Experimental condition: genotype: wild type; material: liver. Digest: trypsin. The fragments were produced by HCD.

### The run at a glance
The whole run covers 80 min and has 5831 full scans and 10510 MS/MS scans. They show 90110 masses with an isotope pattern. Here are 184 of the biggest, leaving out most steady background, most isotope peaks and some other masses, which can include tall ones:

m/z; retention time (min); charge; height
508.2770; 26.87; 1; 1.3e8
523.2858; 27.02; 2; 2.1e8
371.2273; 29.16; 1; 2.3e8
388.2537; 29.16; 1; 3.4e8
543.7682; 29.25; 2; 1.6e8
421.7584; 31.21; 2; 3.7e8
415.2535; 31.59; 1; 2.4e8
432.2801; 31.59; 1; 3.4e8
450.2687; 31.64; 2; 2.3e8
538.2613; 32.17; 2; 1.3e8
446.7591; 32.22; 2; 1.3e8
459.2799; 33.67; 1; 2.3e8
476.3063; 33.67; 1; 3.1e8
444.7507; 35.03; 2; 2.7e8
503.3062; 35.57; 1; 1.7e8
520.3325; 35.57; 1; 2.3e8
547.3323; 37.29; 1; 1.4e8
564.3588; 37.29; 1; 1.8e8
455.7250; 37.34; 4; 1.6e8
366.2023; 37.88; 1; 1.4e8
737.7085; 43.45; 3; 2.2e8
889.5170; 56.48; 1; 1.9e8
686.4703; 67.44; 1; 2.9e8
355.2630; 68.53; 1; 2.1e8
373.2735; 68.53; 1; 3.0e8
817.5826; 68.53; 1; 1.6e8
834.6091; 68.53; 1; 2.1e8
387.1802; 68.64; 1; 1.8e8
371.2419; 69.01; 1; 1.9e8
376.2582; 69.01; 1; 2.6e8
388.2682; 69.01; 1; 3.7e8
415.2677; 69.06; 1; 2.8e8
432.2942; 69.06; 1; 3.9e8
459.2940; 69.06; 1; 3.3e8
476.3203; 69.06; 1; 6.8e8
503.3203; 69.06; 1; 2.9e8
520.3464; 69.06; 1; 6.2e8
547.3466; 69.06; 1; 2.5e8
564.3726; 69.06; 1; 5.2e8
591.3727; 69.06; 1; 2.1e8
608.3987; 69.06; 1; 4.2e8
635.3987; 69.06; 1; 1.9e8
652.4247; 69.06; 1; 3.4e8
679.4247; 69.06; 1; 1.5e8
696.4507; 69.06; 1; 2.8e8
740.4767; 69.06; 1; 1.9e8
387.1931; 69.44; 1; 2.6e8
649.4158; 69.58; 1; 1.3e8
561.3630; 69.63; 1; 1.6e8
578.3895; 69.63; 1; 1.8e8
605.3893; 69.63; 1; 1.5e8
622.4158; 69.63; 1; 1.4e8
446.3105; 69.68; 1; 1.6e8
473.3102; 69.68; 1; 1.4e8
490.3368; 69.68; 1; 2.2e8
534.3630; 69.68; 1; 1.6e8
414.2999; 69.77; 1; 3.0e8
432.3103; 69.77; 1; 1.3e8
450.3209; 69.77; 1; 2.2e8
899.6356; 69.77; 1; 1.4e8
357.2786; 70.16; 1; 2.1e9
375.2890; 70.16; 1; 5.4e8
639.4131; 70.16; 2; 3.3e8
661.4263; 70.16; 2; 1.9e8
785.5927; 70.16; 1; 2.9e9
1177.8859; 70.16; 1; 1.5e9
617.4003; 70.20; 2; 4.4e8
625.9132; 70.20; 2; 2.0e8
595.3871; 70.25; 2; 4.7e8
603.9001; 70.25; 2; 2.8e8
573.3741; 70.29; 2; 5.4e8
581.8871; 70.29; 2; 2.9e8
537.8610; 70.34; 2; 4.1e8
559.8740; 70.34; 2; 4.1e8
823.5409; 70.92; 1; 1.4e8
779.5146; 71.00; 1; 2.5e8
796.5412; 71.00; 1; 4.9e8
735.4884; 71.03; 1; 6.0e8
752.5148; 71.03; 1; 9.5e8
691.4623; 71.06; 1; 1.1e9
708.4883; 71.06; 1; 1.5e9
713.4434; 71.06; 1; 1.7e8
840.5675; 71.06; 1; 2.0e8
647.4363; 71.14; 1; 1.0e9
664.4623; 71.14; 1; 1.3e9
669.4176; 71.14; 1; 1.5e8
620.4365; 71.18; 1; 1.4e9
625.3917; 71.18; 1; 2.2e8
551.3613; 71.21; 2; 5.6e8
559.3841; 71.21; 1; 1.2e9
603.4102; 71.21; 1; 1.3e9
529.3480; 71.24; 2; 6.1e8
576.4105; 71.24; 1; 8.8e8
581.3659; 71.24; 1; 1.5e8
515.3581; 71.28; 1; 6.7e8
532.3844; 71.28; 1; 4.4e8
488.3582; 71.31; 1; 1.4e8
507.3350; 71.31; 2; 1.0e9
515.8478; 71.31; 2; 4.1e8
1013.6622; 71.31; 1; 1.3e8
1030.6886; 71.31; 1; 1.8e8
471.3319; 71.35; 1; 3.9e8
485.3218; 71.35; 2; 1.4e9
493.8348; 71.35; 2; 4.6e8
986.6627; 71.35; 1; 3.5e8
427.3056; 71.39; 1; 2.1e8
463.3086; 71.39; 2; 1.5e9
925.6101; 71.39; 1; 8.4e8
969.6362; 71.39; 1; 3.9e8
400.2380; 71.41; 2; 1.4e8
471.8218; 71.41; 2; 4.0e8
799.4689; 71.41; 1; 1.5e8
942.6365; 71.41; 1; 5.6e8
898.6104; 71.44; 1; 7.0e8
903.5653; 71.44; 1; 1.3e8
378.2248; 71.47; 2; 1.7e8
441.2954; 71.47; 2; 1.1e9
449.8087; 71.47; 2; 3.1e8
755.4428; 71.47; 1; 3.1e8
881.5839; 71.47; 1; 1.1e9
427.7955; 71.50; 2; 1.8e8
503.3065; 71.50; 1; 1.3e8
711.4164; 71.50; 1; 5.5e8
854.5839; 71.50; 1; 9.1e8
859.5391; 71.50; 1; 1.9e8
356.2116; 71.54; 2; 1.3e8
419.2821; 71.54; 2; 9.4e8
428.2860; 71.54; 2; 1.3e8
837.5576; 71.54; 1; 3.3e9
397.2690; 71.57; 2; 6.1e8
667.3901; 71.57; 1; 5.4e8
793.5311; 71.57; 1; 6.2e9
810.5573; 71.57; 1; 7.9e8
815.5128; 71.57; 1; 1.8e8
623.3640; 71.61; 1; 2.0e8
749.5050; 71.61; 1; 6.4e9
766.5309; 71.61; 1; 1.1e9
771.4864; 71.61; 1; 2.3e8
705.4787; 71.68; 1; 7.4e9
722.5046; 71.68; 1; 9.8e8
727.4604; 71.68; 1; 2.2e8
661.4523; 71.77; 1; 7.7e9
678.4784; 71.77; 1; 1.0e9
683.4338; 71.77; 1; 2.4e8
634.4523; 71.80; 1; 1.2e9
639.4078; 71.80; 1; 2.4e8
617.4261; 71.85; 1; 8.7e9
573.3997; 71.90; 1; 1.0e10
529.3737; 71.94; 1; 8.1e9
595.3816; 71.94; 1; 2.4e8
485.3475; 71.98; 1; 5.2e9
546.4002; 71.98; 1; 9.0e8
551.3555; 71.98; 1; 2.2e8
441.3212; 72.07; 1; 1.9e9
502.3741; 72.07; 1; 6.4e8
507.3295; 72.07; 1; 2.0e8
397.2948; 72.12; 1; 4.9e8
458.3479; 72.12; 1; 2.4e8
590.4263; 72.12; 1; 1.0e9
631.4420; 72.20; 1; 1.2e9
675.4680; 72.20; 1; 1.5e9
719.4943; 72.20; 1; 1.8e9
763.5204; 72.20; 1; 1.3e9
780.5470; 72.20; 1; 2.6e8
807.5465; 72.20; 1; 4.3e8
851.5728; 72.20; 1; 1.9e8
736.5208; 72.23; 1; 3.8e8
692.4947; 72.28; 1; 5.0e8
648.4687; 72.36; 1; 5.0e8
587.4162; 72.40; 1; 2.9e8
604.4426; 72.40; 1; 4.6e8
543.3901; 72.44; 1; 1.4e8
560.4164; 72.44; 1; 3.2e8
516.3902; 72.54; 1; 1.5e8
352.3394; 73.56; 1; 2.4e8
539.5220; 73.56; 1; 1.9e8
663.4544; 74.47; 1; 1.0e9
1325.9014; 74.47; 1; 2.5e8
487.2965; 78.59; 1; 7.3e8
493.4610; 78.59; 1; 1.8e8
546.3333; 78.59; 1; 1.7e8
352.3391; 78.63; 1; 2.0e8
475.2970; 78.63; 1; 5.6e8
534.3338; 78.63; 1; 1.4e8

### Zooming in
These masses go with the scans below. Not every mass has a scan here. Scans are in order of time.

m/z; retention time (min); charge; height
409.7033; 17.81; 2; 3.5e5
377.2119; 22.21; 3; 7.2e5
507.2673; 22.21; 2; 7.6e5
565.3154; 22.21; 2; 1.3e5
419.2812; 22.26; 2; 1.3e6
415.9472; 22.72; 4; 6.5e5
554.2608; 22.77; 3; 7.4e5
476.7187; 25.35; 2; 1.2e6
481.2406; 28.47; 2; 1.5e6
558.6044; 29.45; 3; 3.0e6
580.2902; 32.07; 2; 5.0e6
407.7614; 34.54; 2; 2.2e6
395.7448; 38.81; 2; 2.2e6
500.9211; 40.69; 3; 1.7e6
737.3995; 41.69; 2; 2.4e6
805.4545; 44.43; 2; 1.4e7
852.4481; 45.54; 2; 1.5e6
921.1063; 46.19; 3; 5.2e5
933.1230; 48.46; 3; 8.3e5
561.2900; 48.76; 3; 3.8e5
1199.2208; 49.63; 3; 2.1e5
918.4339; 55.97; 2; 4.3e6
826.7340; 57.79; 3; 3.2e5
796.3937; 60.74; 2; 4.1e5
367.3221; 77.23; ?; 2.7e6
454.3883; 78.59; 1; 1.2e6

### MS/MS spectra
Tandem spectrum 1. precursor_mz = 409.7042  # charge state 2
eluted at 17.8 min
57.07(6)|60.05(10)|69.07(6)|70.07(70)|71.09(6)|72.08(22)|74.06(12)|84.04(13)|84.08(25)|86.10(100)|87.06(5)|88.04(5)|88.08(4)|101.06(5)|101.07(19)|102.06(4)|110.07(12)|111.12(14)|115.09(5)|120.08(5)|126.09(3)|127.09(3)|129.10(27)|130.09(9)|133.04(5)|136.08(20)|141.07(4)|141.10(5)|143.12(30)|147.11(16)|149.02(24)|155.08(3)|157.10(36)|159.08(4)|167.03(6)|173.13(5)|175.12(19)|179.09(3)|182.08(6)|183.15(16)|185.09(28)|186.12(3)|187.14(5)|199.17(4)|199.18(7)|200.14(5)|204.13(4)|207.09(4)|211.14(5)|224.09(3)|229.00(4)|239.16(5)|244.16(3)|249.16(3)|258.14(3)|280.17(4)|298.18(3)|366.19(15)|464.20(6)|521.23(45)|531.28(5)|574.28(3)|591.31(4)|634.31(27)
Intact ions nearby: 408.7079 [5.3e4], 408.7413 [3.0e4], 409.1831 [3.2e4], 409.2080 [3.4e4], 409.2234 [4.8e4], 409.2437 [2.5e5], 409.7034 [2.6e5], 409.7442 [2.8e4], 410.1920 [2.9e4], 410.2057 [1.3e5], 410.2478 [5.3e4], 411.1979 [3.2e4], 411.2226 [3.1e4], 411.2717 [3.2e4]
Ion assignments: a1 at 60.05 | imm(P) at 70.07 | imm(L/I) at 86.10 | imm(D) at 88.04 | a2 at 157.10 | y1 at 175.12 | int. PL-CO at 183.15 | b2 at 185.09 | int. PL at 211.14 | int. LGS at 258.14 | b3-H2O at 280.17 | b3 at 298.18 | y7++ at 366.19 | y4 at 464.20 | y5 at 521.23 | y6 at 634.31
Top candidate: SPLGSSDR
Confidence: confident

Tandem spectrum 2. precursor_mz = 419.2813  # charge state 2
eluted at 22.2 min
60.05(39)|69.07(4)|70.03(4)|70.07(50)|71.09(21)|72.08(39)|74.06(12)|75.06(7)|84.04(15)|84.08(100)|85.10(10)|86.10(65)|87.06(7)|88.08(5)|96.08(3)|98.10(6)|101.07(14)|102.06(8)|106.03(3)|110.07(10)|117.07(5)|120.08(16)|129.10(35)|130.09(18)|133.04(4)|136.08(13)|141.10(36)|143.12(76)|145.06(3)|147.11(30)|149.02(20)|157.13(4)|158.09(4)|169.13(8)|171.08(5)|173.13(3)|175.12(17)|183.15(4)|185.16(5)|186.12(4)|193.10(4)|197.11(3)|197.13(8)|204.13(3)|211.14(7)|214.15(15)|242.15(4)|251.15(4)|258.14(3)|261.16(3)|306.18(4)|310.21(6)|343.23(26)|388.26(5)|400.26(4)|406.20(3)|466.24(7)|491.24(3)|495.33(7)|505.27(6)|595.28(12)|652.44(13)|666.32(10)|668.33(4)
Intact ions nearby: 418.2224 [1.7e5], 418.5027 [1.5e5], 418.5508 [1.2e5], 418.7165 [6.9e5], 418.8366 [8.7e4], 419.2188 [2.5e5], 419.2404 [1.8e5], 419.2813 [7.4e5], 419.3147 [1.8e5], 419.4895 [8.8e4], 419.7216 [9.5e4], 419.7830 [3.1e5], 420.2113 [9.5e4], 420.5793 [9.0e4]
Ion assignments: -
Top candidate: no confident match

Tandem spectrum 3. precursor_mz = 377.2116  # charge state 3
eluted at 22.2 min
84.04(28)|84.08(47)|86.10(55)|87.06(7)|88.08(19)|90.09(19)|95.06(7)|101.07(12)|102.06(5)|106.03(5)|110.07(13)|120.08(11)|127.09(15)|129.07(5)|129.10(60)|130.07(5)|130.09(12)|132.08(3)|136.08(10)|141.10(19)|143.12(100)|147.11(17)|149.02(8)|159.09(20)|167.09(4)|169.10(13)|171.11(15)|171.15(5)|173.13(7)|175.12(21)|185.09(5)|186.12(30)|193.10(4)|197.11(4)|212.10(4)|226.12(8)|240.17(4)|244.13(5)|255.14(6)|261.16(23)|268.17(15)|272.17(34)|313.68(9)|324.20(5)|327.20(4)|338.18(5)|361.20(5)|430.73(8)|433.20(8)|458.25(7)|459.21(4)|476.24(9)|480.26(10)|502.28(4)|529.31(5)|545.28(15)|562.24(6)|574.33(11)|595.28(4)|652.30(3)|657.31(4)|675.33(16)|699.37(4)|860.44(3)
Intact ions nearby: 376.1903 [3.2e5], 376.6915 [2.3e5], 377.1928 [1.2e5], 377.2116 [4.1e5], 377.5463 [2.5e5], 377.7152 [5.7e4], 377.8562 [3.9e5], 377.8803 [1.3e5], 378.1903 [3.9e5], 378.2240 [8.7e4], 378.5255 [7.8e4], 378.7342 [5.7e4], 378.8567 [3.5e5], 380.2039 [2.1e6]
Ion assignments: imm(E-H2O) at 84.04 | imm(K-NH3) at 84.08 | imm(L/I) at 86.10 | imm(N) at 87.06 | imm(E) at 102.06 | y1-H2O at 129.10 | y1-NH3 at 130.09 | a2 at 143.12 | y1 at 147.11 | b2 at 171.11 | y2-NH3 at 244.13 | y2 at 261.16 | y7++ at 430.73 | y4 at 433.20 | y8++ at 480.26 | y5 at 562.24 | y6 at 675.33 | y7 at 860.44
Top candidate: AVVK[Carbamidomethyl]LEGDNK
Confidence: probable

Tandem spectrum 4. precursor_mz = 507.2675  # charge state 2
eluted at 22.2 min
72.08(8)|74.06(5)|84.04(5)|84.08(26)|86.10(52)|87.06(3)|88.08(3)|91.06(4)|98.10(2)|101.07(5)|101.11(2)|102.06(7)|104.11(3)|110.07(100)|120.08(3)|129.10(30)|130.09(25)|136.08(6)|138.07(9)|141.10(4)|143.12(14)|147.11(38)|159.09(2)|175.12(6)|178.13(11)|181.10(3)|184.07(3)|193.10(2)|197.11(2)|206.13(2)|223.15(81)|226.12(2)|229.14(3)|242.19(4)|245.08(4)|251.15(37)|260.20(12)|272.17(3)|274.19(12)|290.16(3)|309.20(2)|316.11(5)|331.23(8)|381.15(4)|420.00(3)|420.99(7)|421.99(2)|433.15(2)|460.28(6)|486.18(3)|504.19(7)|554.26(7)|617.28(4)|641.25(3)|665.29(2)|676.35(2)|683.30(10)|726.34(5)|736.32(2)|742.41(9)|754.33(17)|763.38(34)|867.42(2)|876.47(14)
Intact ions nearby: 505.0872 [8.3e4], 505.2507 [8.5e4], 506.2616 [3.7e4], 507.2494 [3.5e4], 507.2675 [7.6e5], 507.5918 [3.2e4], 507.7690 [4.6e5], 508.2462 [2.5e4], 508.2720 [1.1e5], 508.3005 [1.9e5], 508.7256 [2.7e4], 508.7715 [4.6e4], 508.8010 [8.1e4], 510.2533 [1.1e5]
Ion assignments: imm(T) at 74.06 | imm(E-H2O) at 84.04 | imm(K-NH3) at 84.08 | imm(L/I) at 86.10 | imm(K) at 101.11 | imm(E) at 102.06 | imm(H) at 110.07 | y1-H2O at 129.10 | y1-NH3 at 130.09 | y1 at 147.11 | a2 at 223.15 | y2-H2O at 242.19 | int. DE at 245.08 | b2 at 251.15 | y2 at 260.20 | int. DEA at 316.11 | y3 at 331.23 | int. STDE at 433.15 | y4 at 460.28 | b5 at 554.26 | b6-H2O at 665.29 | y6 at 676.35 | b6 at 683.30 | a7 at 726.34 | b7-H2O at 736.32 | b7 at 754.33 | y7 at 763.38 | b8 at 867.42 | y8 at 876.47
Top candidate: HISTDEALK
Confidence: confident

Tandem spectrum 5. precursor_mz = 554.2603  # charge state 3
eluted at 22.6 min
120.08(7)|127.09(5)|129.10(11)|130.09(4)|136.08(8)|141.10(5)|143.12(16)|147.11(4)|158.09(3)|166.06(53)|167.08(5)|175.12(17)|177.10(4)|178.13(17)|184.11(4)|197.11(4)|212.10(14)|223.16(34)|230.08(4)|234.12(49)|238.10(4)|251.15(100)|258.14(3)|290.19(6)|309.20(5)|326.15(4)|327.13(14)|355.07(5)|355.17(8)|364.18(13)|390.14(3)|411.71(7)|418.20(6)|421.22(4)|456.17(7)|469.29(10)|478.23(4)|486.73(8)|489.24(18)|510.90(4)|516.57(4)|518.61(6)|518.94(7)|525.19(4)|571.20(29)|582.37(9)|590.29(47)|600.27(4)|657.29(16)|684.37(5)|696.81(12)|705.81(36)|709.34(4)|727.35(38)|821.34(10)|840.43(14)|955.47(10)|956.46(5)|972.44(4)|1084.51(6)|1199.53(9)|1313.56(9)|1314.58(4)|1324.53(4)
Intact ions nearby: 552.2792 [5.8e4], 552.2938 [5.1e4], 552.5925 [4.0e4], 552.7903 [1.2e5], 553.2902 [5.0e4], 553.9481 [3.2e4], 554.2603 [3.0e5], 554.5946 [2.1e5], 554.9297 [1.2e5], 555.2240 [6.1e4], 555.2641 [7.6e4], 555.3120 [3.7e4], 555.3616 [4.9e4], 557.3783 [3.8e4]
Ion assignments: y1-NH3 at 158.09 | y1 at 175.12 | int. PN-CO at 184.11 | int. PN at 212.10 | a2 at 223.16 | int. ND at 230.08 | b2 at 251.15 | int. PND at 327.13 | y6-H2O++ at 355.17 | y6++ at 364.18 | y7-H2O++ at 411.71 | y3 at 418.20 | int. PNDE at 456.17 | y8++ at 478.23 | y4 at 489.24 | y13+++ at 516.57 | int. PNDED at 571.20 | y5 at 590.29 | y10++ at 600.27 | y11++ at 657.29 | y12-H2O++ at 696.81 | y12++ at 705.81 | y6-H2O at 709.34 | y6 at 727.35 | b7 at 821.34 | y7 at 840.43 | y9 at 1084.51 | y10 at 1199.53 | y11 at 1313.56
Top candidate: LHPNDEDIHTANER
Confidence: confident

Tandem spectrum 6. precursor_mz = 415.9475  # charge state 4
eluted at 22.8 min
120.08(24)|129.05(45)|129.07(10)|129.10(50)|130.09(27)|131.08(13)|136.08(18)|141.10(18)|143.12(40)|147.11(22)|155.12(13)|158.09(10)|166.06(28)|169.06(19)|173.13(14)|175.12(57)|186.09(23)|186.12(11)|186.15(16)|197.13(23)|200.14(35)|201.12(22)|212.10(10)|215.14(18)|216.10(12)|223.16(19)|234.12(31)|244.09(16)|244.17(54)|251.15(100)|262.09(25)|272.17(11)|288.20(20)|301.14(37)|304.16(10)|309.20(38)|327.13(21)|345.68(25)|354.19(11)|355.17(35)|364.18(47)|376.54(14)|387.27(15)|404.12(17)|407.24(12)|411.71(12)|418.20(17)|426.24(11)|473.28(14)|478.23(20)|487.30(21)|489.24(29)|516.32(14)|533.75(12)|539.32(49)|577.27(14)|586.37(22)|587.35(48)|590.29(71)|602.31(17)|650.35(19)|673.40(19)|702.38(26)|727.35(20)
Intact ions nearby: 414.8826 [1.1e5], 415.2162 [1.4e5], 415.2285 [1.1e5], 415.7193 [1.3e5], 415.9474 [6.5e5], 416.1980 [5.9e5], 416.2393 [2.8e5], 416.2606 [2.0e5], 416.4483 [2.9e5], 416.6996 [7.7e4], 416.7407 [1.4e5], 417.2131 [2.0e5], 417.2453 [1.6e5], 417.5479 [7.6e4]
Same neutral mass as scan 5, in a different charge state and at about the same time. The peaks in common include that scan's b2, y1, y3, y4, y5, y6, y6++ and y8++.
Ion assignments: y1-NH3 at 158.09 | y1 at 175.12 | a2 at 223.16 | b2 at 251.15 | y2 at 304.16 | int. PND at 327.13 | y6-H2O++ at 355.17 | y6++ at 364.18 | y7-H2O++ at 411.71 | y3 at 418.20 | y8++ at 478.23 | y4 at 489.24 | y9-H2O++ at 533.75 | b5 at 577.27 | y5 at 590.29 | y6 at 727.35
Top candidate: LHPNDEDIHTANER
Confidence: confident

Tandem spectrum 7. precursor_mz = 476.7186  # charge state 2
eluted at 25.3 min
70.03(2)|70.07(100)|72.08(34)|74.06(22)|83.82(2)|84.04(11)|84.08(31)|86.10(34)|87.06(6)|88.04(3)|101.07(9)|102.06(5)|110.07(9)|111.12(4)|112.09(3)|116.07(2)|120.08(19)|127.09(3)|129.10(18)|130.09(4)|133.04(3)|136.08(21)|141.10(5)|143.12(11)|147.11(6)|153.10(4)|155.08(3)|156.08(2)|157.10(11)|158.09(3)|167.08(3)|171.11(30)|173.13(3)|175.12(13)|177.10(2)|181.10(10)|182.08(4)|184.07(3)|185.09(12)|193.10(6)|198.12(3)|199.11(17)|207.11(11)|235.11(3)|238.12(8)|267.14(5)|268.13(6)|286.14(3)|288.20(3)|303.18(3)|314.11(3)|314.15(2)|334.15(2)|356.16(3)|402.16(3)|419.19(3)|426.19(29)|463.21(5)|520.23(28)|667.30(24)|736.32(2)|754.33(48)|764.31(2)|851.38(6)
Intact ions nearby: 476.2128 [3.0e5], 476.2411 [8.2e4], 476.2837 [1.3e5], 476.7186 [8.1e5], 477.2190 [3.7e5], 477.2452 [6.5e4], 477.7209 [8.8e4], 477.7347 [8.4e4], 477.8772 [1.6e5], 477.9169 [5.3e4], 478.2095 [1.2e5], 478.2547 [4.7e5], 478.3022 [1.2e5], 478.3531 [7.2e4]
Ion assignments: imm(P) at 70.07 | a1 at 74.06 | imm(R-NH3) at 112.09 | imm(F) at 120.08 | imm(C(cam)) at 133.04 | int. PS-CO at 157.10 | y1-NH3 at 158.09 | int. PS-H2O at 167.08 | a2 at 171.11 | y1 at 175.12 | b2-H2O at 181.10 | int. PS at 185.09 | b2 at 199.11 | int. SF-CO at 207.11 | int. SF at 235.11 | b3-H2O at 268.13 | b3 at 286.14 | y3 at 303.18 | y6++ at 334.15 | y8++ at 426.19 | y4 at 463.21 | y5 at 520.23 | y6 at 667.30 | y7-H2O at 736.32 | y7 at 754.33 | y8 at 851.38
Top candidate: TPSFGC[Carbamidomethyl]GAR
Confidence: confident

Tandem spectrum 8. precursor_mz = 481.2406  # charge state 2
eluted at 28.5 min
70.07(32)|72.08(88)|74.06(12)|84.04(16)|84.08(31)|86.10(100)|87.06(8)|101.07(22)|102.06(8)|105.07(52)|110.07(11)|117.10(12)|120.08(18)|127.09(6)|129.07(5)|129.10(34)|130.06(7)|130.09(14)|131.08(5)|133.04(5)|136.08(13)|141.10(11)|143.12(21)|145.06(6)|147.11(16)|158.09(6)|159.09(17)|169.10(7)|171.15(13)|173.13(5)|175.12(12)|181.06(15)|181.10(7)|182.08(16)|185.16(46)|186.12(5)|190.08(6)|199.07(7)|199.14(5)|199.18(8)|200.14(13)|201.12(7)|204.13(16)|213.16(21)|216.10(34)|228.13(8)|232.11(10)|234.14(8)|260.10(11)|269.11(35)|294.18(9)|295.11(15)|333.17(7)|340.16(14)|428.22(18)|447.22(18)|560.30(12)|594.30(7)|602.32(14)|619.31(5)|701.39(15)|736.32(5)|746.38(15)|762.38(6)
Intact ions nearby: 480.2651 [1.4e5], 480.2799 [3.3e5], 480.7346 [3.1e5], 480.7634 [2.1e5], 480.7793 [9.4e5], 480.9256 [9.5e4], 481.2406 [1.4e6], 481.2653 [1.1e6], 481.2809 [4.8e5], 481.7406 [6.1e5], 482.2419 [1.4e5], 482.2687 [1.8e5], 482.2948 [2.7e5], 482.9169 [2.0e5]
Ion assignments: imm(Q-NH3) at 84.04 | imm(K-NH3) at 84.08 | imm(L/I) at 86.10 | imm(N) at 87.06 | imm(Q) at 101.07 | y1-H2O at 129.10 | y1-NH3 at 130.09 | y1 at 147.11 | imm(W) at 159.09 | b2-NH3 at 199.07 | b2 at 216.10 | y2 at 333.17 | y3 at 447.22 | y4 at 560.30 | y5 at 746.38
Top candidate: SQWLNE[Carbamidomethyl]K
Confidence: likely

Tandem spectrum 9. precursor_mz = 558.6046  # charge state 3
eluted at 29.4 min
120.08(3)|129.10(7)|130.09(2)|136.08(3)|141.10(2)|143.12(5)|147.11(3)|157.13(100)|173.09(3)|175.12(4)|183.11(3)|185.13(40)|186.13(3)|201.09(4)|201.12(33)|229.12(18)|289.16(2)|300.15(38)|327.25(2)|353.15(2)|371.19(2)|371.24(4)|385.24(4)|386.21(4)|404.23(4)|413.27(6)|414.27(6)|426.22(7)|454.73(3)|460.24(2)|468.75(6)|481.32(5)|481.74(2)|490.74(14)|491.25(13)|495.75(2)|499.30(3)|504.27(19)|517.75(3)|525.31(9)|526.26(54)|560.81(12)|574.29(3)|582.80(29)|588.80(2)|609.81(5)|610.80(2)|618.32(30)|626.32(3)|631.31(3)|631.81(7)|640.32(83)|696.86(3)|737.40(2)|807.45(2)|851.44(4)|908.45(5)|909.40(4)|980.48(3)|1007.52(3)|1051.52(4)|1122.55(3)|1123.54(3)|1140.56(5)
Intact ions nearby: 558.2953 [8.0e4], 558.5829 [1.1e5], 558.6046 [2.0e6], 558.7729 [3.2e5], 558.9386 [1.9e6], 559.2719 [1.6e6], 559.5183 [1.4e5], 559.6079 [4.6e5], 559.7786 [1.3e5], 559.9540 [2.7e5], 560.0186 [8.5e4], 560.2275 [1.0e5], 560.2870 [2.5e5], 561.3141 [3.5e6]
Ion assignments: -
Top candidate: no peptide assigned

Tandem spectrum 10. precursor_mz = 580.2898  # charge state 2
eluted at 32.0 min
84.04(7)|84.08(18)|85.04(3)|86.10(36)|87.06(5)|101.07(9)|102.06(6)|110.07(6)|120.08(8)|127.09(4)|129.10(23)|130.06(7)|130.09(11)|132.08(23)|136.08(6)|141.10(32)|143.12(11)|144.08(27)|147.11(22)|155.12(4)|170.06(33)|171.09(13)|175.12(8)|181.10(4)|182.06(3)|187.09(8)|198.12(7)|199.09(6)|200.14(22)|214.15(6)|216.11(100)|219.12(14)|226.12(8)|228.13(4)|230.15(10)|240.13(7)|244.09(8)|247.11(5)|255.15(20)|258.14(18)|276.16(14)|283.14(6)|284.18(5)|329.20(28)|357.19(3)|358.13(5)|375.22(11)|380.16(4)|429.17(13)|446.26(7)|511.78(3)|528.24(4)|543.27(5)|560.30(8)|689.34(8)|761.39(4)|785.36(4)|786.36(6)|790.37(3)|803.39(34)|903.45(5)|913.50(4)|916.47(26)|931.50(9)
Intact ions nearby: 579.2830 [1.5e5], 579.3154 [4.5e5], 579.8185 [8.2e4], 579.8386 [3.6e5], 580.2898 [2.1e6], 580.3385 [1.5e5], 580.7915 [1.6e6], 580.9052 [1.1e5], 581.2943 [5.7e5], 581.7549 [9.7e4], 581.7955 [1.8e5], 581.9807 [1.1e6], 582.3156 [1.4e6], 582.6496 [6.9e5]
Ion assignments: imm(E-H2O) at 84.04 | imm(K-NH3) at 84.08 | imm(L/I) at 86.10 | imm(N) at 87.06 | imm(E) at 102.06 | y1-H2O at 129.10 | y1-NH3 at 130.09 | y1 at 147.11 | a1 at 216.11 | int. LN at 228.13 | int. NE at 244.09 | y2-H2O at 258.14 | y2 at 276.16 | a2 at 329.20 | b2 at 357.19 | int. NEN at 358.13 | y3 at 375.22 | int. NENA at 429.17 | y4 at 446.26 | y5 at 560.30 | y6 at 689.34 | b6 at 785.36 | y7-NH3 at 786.36 | y7 at 803.39 | y8 at 916.47
Top candidate: [Carbamidomethyl]-WLNENAVEK
Confidence: probable

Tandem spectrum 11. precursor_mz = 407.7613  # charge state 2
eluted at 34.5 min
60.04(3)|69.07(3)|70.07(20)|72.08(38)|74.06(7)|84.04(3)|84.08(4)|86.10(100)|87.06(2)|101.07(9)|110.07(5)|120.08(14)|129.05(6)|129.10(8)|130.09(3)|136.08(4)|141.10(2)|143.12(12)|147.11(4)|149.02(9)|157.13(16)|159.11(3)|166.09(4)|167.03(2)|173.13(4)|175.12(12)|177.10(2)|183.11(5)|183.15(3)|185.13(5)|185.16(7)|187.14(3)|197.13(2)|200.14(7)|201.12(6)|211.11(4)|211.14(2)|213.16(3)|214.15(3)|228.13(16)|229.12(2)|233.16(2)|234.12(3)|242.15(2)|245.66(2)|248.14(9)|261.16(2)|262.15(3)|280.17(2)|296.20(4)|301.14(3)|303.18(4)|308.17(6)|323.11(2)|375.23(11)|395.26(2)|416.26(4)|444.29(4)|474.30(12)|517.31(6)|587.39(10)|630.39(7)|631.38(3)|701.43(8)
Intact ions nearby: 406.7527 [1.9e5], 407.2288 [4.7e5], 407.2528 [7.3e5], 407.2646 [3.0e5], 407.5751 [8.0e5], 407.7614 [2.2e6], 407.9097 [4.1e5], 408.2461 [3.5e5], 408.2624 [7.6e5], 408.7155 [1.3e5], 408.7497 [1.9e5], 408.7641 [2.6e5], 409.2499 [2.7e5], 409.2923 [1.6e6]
Ion assignments: imm(S) at 60.04 | imm(V) at 72.08 | imm(L/I) at 86.10 | imm(N) at 87.06 | int. LS-CO at 173.13 | y1 at 175.12 | int. LS-H2O at 183.11 | int. IV-CO at 185.16 | a2 at 200.14 | int. LS at 201.12 | b2-NH3 at 211.11 | int. IV at 213.16 | b2 at 228.13 | y2 at 262.15 | y3 at 375.23 | y4 at 474.30 | y5 at 587.39 | y6 at 701.43
Top candidate: INIVLSR
Confidence: likely
Not ruled out: LNIK[Carbamidomethyl]AAK, unlikely
More than one sequence is compatible with the scan.

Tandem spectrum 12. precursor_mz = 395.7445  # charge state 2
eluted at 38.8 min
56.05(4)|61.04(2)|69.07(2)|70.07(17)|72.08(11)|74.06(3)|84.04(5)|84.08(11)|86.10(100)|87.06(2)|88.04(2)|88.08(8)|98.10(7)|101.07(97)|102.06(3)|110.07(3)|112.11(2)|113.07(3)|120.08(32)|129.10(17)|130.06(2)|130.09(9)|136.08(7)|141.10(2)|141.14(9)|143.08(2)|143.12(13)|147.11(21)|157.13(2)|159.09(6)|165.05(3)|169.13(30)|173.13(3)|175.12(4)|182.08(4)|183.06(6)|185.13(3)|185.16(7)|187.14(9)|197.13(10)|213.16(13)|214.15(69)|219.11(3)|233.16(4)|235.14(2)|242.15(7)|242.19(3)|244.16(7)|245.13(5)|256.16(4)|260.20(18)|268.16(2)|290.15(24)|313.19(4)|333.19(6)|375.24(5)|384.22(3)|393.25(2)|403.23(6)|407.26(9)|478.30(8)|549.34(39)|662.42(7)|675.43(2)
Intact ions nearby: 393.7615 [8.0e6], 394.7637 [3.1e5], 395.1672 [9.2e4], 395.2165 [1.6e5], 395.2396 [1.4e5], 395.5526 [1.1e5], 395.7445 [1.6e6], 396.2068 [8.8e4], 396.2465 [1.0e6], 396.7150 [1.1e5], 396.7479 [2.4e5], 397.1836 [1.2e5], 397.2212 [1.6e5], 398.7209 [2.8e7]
Ion assignments: imm(K-NH3) at 84.08 | imm(L/I) at 86.10 | a1 at 101.07 | imm(F) at 120.08 | y1-H2O at 129.10 | y1-NH3 at 130.09 | int. AA at 143.08 | y1 at 147.11 | int. LA-CO at 157.13 | int. LA at 185.13 | a2 at 214.15 | int. AF at 219.11 | b2 at 242.15 | y2-H2O at 242.19 | int. LAA at 256.16 | y2 at 260.20 | int. AAF at 290.15 | b3 at 313.19 | b4 at 384.22 | int. LAAF at 403.23 | y3 at 407.26 | y4 at 478.30 | y5 at 549.34 | y6 at 662.42
Top candidate: [Carbamidomethyl]-ALAAFLK
Confidence: probable

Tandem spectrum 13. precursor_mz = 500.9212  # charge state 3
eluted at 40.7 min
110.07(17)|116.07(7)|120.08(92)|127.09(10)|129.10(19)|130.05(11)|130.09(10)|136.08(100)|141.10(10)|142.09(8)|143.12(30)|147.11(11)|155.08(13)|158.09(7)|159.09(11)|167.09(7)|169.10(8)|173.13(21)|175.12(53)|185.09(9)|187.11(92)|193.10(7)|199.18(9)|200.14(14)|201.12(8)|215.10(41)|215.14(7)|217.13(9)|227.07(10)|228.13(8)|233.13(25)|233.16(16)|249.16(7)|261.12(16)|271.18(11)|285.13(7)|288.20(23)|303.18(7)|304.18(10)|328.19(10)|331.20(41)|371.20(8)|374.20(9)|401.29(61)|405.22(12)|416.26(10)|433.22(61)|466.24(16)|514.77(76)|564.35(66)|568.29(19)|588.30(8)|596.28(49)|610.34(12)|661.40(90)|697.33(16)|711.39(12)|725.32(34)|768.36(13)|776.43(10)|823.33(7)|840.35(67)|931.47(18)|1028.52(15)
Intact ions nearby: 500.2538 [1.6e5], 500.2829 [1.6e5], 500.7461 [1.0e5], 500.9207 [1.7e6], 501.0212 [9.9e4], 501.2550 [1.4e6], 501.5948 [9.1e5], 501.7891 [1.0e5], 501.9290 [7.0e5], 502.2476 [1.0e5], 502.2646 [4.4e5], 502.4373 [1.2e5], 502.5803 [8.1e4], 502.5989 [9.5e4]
Ion assignments: imm(F) at 120.08 | imm(Y) at 136.08 | y1-NH3 at 158.09 | y1 at 175.12 | int. PY-CO at 233.13 | int. PY at 261.12 | y2-NH3 at 271.18 | y2 at 288.20 | b2 at 304.18 | y5++ at 331.20 | int. PYL at 374.20 | y3 at 401.29 | a3 at 405.22 | b3 at 433.22 | y4 at 564.35 | a4 at 568.29 | b4 at 596.28 | y5 at 661.40 | a5 at 697.33 | b5 at 725.32 | b6-NH3 at 823.33 | b6 at 840.35
Top candidate: RFEYEDPYLIR
Confidence: confident

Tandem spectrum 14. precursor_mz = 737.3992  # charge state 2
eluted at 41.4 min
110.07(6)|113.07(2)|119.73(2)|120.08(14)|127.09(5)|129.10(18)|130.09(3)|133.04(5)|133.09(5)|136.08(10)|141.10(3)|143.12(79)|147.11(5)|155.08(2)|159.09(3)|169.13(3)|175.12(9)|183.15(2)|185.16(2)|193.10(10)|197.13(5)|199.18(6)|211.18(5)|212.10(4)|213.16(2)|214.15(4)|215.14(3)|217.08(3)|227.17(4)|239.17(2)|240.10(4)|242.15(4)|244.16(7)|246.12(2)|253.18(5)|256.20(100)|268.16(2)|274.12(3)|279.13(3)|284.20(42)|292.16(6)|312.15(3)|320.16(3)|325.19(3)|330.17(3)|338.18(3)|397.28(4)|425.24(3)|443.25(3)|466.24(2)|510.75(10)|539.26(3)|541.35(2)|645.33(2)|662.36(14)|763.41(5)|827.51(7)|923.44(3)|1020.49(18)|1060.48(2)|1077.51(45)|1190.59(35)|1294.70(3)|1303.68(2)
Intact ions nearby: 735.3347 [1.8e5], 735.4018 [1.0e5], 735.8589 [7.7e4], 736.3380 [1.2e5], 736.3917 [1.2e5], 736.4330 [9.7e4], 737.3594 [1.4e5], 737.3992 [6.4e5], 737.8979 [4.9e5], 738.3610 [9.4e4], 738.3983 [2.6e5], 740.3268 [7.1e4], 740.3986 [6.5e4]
Ion assignments: int. GP-CO at 127.09 | imm(C(cam)) at 133.04 | imm(Y) at 136.08 | a1 at 143.12 | int. GP at 155.08 | int. PV-CO at 169.13 | y1 at 175.12 | int. PV at 197.13 | int. LL-CO at 199.18 | int. LL at 227.17 | a2 at 256.20 | int. LGP at 268.16 | b2 at 284.20 | int. PVQ at 325.19 | y2 at 338.18 | b3 at 397.28 | y3 at 466.24 | y8++ at 510.75 | y9++ at 539.26 | y5-NH3 at 645.33 | y5 at 662.36 | y6 at 763.41 | y7 at 923.44 | y8 at 1020.49 | y9-NH3 at 1060.48 | y9 at 1077.51 | y10 at 1190.59 | y11 at 1303.68
Top candidate: [Carbamidomethyl]-LLLGPC[Carbamidomethyl]TPVQYR
Confidence: likely

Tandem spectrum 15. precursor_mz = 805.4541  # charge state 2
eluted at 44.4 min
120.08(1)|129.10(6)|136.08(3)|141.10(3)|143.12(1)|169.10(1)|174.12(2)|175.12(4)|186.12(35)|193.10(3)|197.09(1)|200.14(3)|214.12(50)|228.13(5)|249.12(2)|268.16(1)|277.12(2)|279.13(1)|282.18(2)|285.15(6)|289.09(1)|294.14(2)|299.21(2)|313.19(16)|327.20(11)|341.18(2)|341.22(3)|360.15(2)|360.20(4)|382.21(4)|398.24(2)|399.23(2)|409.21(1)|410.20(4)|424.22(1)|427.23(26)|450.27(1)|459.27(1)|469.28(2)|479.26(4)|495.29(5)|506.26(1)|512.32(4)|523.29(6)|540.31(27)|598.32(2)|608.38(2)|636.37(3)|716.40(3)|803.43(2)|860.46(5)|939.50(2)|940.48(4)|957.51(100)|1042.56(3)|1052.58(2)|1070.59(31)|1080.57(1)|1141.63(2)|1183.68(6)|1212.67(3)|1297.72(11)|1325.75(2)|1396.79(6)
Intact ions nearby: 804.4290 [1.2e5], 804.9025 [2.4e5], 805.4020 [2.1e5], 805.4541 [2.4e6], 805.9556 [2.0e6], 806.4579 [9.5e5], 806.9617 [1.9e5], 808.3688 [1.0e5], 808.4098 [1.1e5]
Ion assignments: y1 at 175.12 | a2 at 186.12 | int. NI-CO at 200.14 | b2 at 214.12 | int. NI at 228.13 | int. LPG at 268.16 | int. VGQ at 285.15 | b3 at 313.19 | int. VNI at 327.20 | int. NIL at 341.22 | y3 at 360.20 | int. LVGQ at 398.24 | a4 at 399.23 | b4-NH3 at 410.20 | b4 at 427.23 | y10++ at 479.26 | a5 at 512.32 | b5-NH3 at 523.29 | b5 at 540.31 | b6-NH3 at 636.37 | y7 at 716.40 | y8 at 803.43 | y9 at 860.46 | y10-H2O at 939.50 | y10-NH3 at 940.48 | y10 at 957.51 | y11-H2O at 1052.58 | y11 at 1070.59 | y12 at 1183.68 | y13 at 1297.72 | y14 at 1396.79
Top candidate: [Carbamidomethyl]-GVVNILPGSGSLVGQR
Confidence: possible

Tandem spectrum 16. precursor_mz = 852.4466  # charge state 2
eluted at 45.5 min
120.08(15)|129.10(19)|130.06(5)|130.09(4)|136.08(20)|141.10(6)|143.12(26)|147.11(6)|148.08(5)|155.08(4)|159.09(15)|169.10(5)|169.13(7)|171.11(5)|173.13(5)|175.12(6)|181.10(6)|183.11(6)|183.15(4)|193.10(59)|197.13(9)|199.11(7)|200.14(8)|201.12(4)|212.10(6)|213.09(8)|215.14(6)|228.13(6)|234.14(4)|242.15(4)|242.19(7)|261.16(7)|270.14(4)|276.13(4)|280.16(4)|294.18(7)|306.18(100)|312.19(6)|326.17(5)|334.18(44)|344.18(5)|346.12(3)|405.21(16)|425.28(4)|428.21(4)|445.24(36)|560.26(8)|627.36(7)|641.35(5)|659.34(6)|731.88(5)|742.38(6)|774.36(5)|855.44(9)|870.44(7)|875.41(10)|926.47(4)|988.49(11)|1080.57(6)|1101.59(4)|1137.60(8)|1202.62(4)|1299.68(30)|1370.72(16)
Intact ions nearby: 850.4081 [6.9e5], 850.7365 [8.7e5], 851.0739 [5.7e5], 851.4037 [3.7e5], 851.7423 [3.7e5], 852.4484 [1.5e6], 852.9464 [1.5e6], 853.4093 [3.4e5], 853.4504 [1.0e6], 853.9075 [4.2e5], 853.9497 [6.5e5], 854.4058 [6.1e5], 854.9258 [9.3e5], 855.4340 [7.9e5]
Ion assignments: y1-H2O at 129.10 | y1-NH3 at 130.09 | imm(Y) at 136.08 | int. AP-CO at 141.10 | y1 at 147.11 | int. AP at 169.10 | int. PT-CO at 171.11 | int. PT-H2O at 181.10 | a1 at 193.10 | int. TI-H2O at 197.13 | int. PT at 199.11 | int. PN at 212.10 | int. DP at 213.09 | int. TI at 215.14 | y2 at 234.14 | int. APT at 270.14 | int. PTI-H2O at 294.18 | a2 at 306.18 | int. PTI at 312.19 | b2 at 334.18 | b3 at 405.21 | y4-NH3 at 428.21 | y4 at 445.24 | y5 at 560.26 | int. PTILTD at 641.35 | y6 at 659.34 | y7 at 774.36 | y8 at 875.41 | y9 at 988.49 | y11 at 1202.62 | y12 at 1299.68 | y13 at 1370.72
Top candidate: [Carbamidomethyl]-YLAPTILTDVDPNSK
Confidence: likely

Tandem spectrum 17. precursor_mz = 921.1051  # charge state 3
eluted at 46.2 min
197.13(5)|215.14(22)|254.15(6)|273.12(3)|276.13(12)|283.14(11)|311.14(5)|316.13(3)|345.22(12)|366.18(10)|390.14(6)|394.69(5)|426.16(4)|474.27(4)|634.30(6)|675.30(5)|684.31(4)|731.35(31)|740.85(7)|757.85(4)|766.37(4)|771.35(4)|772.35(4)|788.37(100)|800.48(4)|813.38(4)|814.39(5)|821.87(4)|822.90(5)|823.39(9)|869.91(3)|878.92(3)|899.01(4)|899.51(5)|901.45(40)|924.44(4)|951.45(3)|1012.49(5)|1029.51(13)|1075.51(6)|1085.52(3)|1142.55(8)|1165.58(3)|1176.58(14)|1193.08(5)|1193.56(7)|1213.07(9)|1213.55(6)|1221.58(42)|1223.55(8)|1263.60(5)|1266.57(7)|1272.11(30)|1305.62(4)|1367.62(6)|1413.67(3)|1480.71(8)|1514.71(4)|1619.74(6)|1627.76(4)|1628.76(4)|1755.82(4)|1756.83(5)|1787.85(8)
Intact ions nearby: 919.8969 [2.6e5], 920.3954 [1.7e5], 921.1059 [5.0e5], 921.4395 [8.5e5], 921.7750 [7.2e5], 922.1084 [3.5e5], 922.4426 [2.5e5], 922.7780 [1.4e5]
Ion assignments: -
Top candidate: none found

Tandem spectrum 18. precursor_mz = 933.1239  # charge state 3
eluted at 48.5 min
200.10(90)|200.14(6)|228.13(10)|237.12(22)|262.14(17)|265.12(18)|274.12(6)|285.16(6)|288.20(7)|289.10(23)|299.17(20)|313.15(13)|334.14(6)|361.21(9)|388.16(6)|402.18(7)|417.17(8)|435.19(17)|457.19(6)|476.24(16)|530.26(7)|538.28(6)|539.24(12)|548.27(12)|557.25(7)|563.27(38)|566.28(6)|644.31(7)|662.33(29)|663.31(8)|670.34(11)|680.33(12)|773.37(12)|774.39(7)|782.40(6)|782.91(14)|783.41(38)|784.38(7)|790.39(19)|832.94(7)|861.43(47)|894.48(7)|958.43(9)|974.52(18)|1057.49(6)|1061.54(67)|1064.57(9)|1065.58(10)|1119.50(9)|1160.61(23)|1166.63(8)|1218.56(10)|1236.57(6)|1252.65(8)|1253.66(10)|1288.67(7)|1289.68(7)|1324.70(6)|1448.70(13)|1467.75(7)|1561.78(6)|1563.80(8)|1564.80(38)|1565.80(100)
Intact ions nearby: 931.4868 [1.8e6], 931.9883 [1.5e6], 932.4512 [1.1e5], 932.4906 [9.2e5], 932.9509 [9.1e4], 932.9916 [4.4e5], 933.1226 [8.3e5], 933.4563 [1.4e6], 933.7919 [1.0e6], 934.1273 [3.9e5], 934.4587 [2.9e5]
Ion assignments: int. AQ at 200.10 | int. IN-CO at 200.14 | int. IN at 228.13 | a2 at 237.12 | y2 at 262.14 | b2 at 265.12 | int. IC[Carbamidomethyl] at 274.12 | int. C[Carbamidomethyl]Q at 289.10 | int. AQV at 299.17 | int. NPT at 313.15 | b3-H2O at 334.14 | y3 at 361.21 | int. C[Carbamidomethyl]QV at 388.16 | b4-H2O at 435.19 | y4 at 476.24 | a5 at 538.28 | b5-H2O at 548.27 | y5 at 563.27 | b5 at 566.28 | y6 at 662.33 | b6 at 680.33 | y7-NH3 at 773.37 | y7 at 790.39 | y8 at 861.43 | y9 at 974.52 | y10 at 1061.54 | y11 at 1160.61 | b12-H2O at 1218.56 | b12 at 1236.57 | y12 at 1288.67 | y12 13C at 1289.68 | y13 at 1448.70 | y14 at 1561.78
Top candidate: TYSTINPTDGSVIC[Carbamidomethyl]QVSLAQVSDVDK
Confidence: confident

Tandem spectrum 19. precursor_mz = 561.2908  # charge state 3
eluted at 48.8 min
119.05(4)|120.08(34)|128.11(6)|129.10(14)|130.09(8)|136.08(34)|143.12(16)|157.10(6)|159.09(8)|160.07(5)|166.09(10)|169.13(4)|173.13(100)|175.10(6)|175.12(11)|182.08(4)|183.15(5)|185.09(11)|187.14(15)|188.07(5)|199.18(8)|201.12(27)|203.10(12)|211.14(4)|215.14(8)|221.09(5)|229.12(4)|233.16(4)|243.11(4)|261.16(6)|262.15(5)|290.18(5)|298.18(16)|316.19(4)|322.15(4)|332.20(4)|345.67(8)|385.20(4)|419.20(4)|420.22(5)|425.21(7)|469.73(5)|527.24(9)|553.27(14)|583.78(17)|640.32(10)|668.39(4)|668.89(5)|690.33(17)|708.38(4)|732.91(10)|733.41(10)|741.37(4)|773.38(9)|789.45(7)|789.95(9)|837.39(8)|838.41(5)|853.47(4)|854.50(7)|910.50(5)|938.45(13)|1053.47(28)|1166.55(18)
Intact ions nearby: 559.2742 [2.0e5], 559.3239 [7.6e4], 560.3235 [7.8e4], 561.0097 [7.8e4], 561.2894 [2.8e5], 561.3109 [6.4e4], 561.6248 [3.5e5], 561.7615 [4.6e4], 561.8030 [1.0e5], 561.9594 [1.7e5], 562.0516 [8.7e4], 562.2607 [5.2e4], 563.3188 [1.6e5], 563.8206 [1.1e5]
Ion assignments: imm(F) at 120.08 | imm(Y) at 136.08 | a2 at 173.13 | y1 at 175.12 | int. TT-H2O at 185.09 | int. IT-CO at 187.14 | b2 at 201.12 | int. TT at 203.10 | int. IT at 215.14 | int. ID at 229.12 | y2 at 262.15 | int. ITT-H2O at 298.18 | int. ITT at 316.19 | y5++ at 345.67 | b4-H2O at 385.20 | y6++ at 419.20 | y3 at 425.21 | y7++ at 469.73 | y8++ at 527.24 | y4 at 553.27 | y9++ at 583.78 | y10++ at 640.32 | y5 at 690.33 | y12++ at 741.37 | y6 at 837.39 | y7 at 938.45 | y8 at 1053.47 | y9 at 1166.55
Top candidate: SITTIIDTFHQYSR
Confidence: confident

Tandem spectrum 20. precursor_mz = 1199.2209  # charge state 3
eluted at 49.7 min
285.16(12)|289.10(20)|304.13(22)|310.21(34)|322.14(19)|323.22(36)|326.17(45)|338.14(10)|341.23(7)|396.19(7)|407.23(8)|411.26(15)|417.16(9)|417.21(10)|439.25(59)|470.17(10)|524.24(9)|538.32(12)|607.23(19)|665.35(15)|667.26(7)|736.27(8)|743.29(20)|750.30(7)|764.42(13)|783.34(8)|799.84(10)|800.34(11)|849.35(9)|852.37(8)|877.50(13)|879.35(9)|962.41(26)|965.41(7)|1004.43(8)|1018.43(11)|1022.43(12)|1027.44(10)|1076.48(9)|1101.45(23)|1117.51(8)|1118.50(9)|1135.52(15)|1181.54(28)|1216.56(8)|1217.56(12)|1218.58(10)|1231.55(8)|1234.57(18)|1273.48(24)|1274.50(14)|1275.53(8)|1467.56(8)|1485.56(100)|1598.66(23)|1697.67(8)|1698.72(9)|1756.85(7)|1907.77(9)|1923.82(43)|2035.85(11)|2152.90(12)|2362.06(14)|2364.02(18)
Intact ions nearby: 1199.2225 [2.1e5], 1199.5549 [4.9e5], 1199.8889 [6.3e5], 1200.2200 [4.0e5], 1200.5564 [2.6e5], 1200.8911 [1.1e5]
Ion assignments: int. NGL at 285.16 | int. C[Carbamidomethyl]Q at 289.10 | b3-H2O at 304.13 | int. LVP at 310.21 | b3 at 322.14 | int. VEP at 326.17 | int. C[Carbamidomethyl]QQ at 417.16 | b4-H2O at 417.21 | int. PIVE at 439.25 | y3 at 470.17 | y4 at 607.23 | int. PIVEPE at 665.35 | y5 at 736.27 | y12++ at 743.29 | y13++ at 799.84 | y13++ 13C at 800.34 | y6 at 849.35 | y16++ at 962.41 | b8 at 965.41 | b9-H2O at 1004.43 | y17-NH3++ at 1018.43 | b9 at 1022.43 | y18++ at 1076.48 | y8 at 1101.45 | b10-H2O at 1117.51 | b10-NH3 at 1118.50 | b10 at 1135.52 | y20++ at 1181.54 | b11-H2O at 1216.56 | b11-NH3 at 1217.56 | b11 at 1234.57 | y10 at 1273.48 | y12-H2O at 1467.56 | y12 at 1485.56 | y13 at 1598.66 | y16 at 1923.82 | y17-NH3 at 2035.85 | y20 at 2362.06
Top candidate: YASIC[Carbamidomethyl]QQNGLVPIVEPEVLPDGDHDLEHC[Carbamidomethyl]QY
Confidence: confident

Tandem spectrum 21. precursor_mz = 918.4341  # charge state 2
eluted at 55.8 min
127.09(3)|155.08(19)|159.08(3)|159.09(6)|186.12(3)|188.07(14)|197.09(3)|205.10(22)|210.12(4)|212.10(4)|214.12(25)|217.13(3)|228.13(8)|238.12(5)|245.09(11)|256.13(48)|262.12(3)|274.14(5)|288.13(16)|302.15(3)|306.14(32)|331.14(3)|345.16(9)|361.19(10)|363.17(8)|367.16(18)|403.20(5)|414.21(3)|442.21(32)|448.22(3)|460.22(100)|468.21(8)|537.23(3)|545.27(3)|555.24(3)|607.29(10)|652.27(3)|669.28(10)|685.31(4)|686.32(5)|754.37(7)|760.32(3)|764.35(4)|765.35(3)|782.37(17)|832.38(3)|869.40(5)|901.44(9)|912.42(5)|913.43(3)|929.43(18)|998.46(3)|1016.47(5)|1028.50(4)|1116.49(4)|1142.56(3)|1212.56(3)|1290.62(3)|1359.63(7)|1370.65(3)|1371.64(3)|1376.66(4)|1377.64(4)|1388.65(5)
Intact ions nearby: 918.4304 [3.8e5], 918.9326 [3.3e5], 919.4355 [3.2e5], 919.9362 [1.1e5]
Ion assignments: int. PG-CO at 127.09 | int. PG at 155.08 | int. GT at 159.08 | imm(W) at 159.09 | a2 at 186.12 | b2-NH3 at 197.09 | y1 at 205.10 | b2 at 214.12 | int. NL at 228.13 | int. PGT-H2O at 238.12 | int. PGT at 256.13 | int. NF at 262.12 | y2-H2O at 288.13 | int. FPG at 302.15 | y2 at 306.14 | y3-H2O at 345.16 | b3 at 361.19 | y3 at 363.17 | int. PPGD at 367.16 | int. FPGT at 403.20 | y4-H2O at 442.21 | b4 at 448.22 | y4 at 460.22 | int. PPGDT at 468.21 | b5 at 545.27 | int. PPGDTS at 555.24 | y5 at 607.29 | b11 at 1116.49 | b12-NH3 at 1212.56 | b13-NH3 at 1359.63 | y13-H2O at 1370.65 | y13-H2O 13C at 1371.64 | b13 at 1376.66 | y13 at 1388.65
Top candidate: VNFSPPGDTSNLFPGTW
Confidence: confident

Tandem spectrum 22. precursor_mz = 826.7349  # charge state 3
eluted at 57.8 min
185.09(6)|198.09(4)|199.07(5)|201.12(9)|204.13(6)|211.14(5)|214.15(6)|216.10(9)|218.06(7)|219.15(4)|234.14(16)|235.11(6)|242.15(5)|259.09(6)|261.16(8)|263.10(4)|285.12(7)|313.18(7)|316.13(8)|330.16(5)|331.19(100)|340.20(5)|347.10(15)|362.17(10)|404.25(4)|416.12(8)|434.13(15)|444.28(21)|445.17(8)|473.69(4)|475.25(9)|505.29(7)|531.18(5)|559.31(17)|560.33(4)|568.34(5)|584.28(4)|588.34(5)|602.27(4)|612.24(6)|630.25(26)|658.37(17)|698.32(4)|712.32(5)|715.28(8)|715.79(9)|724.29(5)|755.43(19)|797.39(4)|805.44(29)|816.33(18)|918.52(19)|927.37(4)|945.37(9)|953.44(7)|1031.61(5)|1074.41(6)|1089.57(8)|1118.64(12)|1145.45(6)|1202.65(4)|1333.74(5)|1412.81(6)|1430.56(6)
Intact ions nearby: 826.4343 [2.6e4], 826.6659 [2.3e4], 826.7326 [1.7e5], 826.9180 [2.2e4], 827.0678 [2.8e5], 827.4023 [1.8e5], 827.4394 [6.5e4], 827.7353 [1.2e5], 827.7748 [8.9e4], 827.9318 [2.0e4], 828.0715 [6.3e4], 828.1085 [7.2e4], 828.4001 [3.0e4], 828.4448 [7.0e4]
Ion assignments: int. SP at 185.09 | int. SQ-H2O at 198.09 | int. SL at 201.12 | int. IP at 211.14 | int. SQ at 216.10 | b2 at 218.06 | y2 at 234.14 | int. EE at 259.09 | int. LF at 261.16 | y3-H2O at 313.18 | int. WE at 316.13 | y3 at 331.19 | b3 at 347.10 | int. FVD at 362.17 | b4-H2O at 416.12 | b4 at 434.13 | y4 at 444.28 | int. WEE at 445.17 | int. LFVD at 475.25 | b5 at 531.18 | y5 at 559.31 | b6-H2O at 612.24 | b6 at 630.25 | y6 at 658.37 | y7 at 805.44 | b7 at 816.33 | y8 at 918.52 | b8-H2O at 927.37 | b8 at 945.37 | y9 at 1031.61 | b9 at 1074.41 | y10 at 1118.64 | b10 at 1145.45 | y12 at 1333.74 | b13-NH3 at 1430.56
Top candidate: C[Carbamidomethyl]GESPVWEEASQSLLFVDIPSK
Confidence: confident

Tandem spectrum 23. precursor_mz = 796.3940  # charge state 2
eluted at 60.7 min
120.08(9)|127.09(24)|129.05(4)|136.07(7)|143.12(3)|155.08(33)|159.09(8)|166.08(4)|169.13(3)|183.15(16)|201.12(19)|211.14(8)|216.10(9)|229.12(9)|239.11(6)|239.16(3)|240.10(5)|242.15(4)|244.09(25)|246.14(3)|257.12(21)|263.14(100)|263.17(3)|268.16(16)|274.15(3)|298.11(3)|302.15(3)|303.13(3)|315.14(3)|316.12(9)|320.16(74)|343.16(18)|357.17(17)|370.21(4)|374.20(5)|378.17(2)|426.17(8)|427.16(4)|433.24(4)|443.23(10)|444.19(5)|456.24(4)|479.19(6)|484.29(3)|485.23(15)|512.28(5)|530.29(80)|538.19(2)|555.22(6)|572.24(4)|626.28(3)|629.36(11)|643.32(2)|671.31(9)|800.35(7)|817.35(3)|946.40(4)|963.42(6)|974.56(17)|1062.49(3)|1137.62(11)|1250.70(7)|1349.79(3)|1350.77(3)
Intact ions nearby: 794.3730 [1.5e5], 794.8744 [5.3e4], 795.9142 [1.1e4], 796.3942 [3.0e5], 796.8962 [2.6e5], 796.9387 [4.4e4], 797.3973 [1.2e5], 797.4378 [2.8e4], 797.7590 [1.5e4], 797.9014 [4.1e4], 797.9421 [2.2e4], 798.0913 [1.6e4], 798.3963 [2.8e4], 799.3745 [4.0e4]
Ion assignments: imm(F) at 120.08 | int. GP-CO at 127.09 | imm(Y) at 136.07 | int. GP at 155.08 | imm(W) at 159.09 | y1 at 166.08 | int. PL-CO at 183.15 | a2 at 201.12 | int. PL at 211.14 | b2 at 229.12 | int. IQ at 242.15 | int. QQ at 257.12 | y2 at 263.14 | int. PLG at 268.16 | int. WE-H2O at 298.11 | y3-H2O at 302.15 | int. QW at 315.14 | int. WE at 316.12 | y3 at 320.16 | b3 at 357.17 | int. IQQ at 370.21 | int. QWE-H2O at 426.17 | y4 at 433.24 | int. QWE at 444.19 | int. WEY at 479.19 | b4 at 485.23 | y5 at 530.29 | int. QQWE at 572.24 | y6 at 629.36 | a5 at 643.32 | b5 at 671.31 | b6 at 800.35 | b7-NH3 at 946.40 | b7 at 963.42 | b8 at 1062.49
Top candidate: DIQQWEYVPLGPF
Confidence: confident

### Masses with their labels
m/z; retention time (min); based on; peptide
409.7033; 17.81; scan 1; SPLGSSDR
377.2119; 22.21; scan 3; AVVK[Carbamidomethyl]LEGDNK
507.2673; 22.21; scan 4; HISTDEALK
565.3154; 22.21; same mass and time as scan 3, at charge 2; AVVK[Carbamidomethyl]LEGDNK
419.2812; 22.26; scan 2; unknown
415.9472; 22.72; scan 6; LHPNDEDIHTANER
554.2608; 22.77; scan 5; LHPNDEDIHTANER
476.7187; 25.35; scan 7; TPSFGC[Carbamidomethyl]GAR
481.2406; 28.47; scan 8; SQWLNE[Carbamidomethyl]K (uncertain)
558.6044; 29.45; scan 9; unknown
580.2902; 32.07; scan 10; [Carbamidomethyl]-WLNENAVEK
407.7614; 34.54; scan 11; INIVLSR (uncertain)
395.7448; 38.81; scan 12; [Carbamidomethyl]-ALAAFLK
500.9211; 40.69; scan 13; RFEYEDPYLIR
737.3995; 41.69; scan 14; [Carbamidomethyl]-LLLGPC[Carbamidomethyl]TPVQYR (uncertain)
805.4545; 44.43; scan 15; [Carbamidomethyl]-GVVNILPGSGSLVGQR (uncertain)
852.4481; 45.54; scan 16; [Carbamidomethyl]-YLAPTILTDVDPNSK (uncertain)
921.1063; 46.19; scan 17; unknown
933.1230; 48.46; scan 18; TYSTINPTDGSVIC[Carbamidomethyl]QVSLAQVSDVDK
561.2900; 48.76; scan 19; SITTIIDTFHQYSR
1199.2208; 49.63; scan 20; YASIC[Carbamidomethyl]QQNGLVPIVEPEVLPDGDHDLEHC[Carbamidomethyl]QY
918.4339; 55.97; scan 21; VNFSPPGDTSNLFPGTW
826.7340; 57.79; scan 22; C[Carbamidomethyl]GESPVWEEASQSLLFVDIPSK
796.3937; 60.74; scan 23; DIQQWEYVPLGPF
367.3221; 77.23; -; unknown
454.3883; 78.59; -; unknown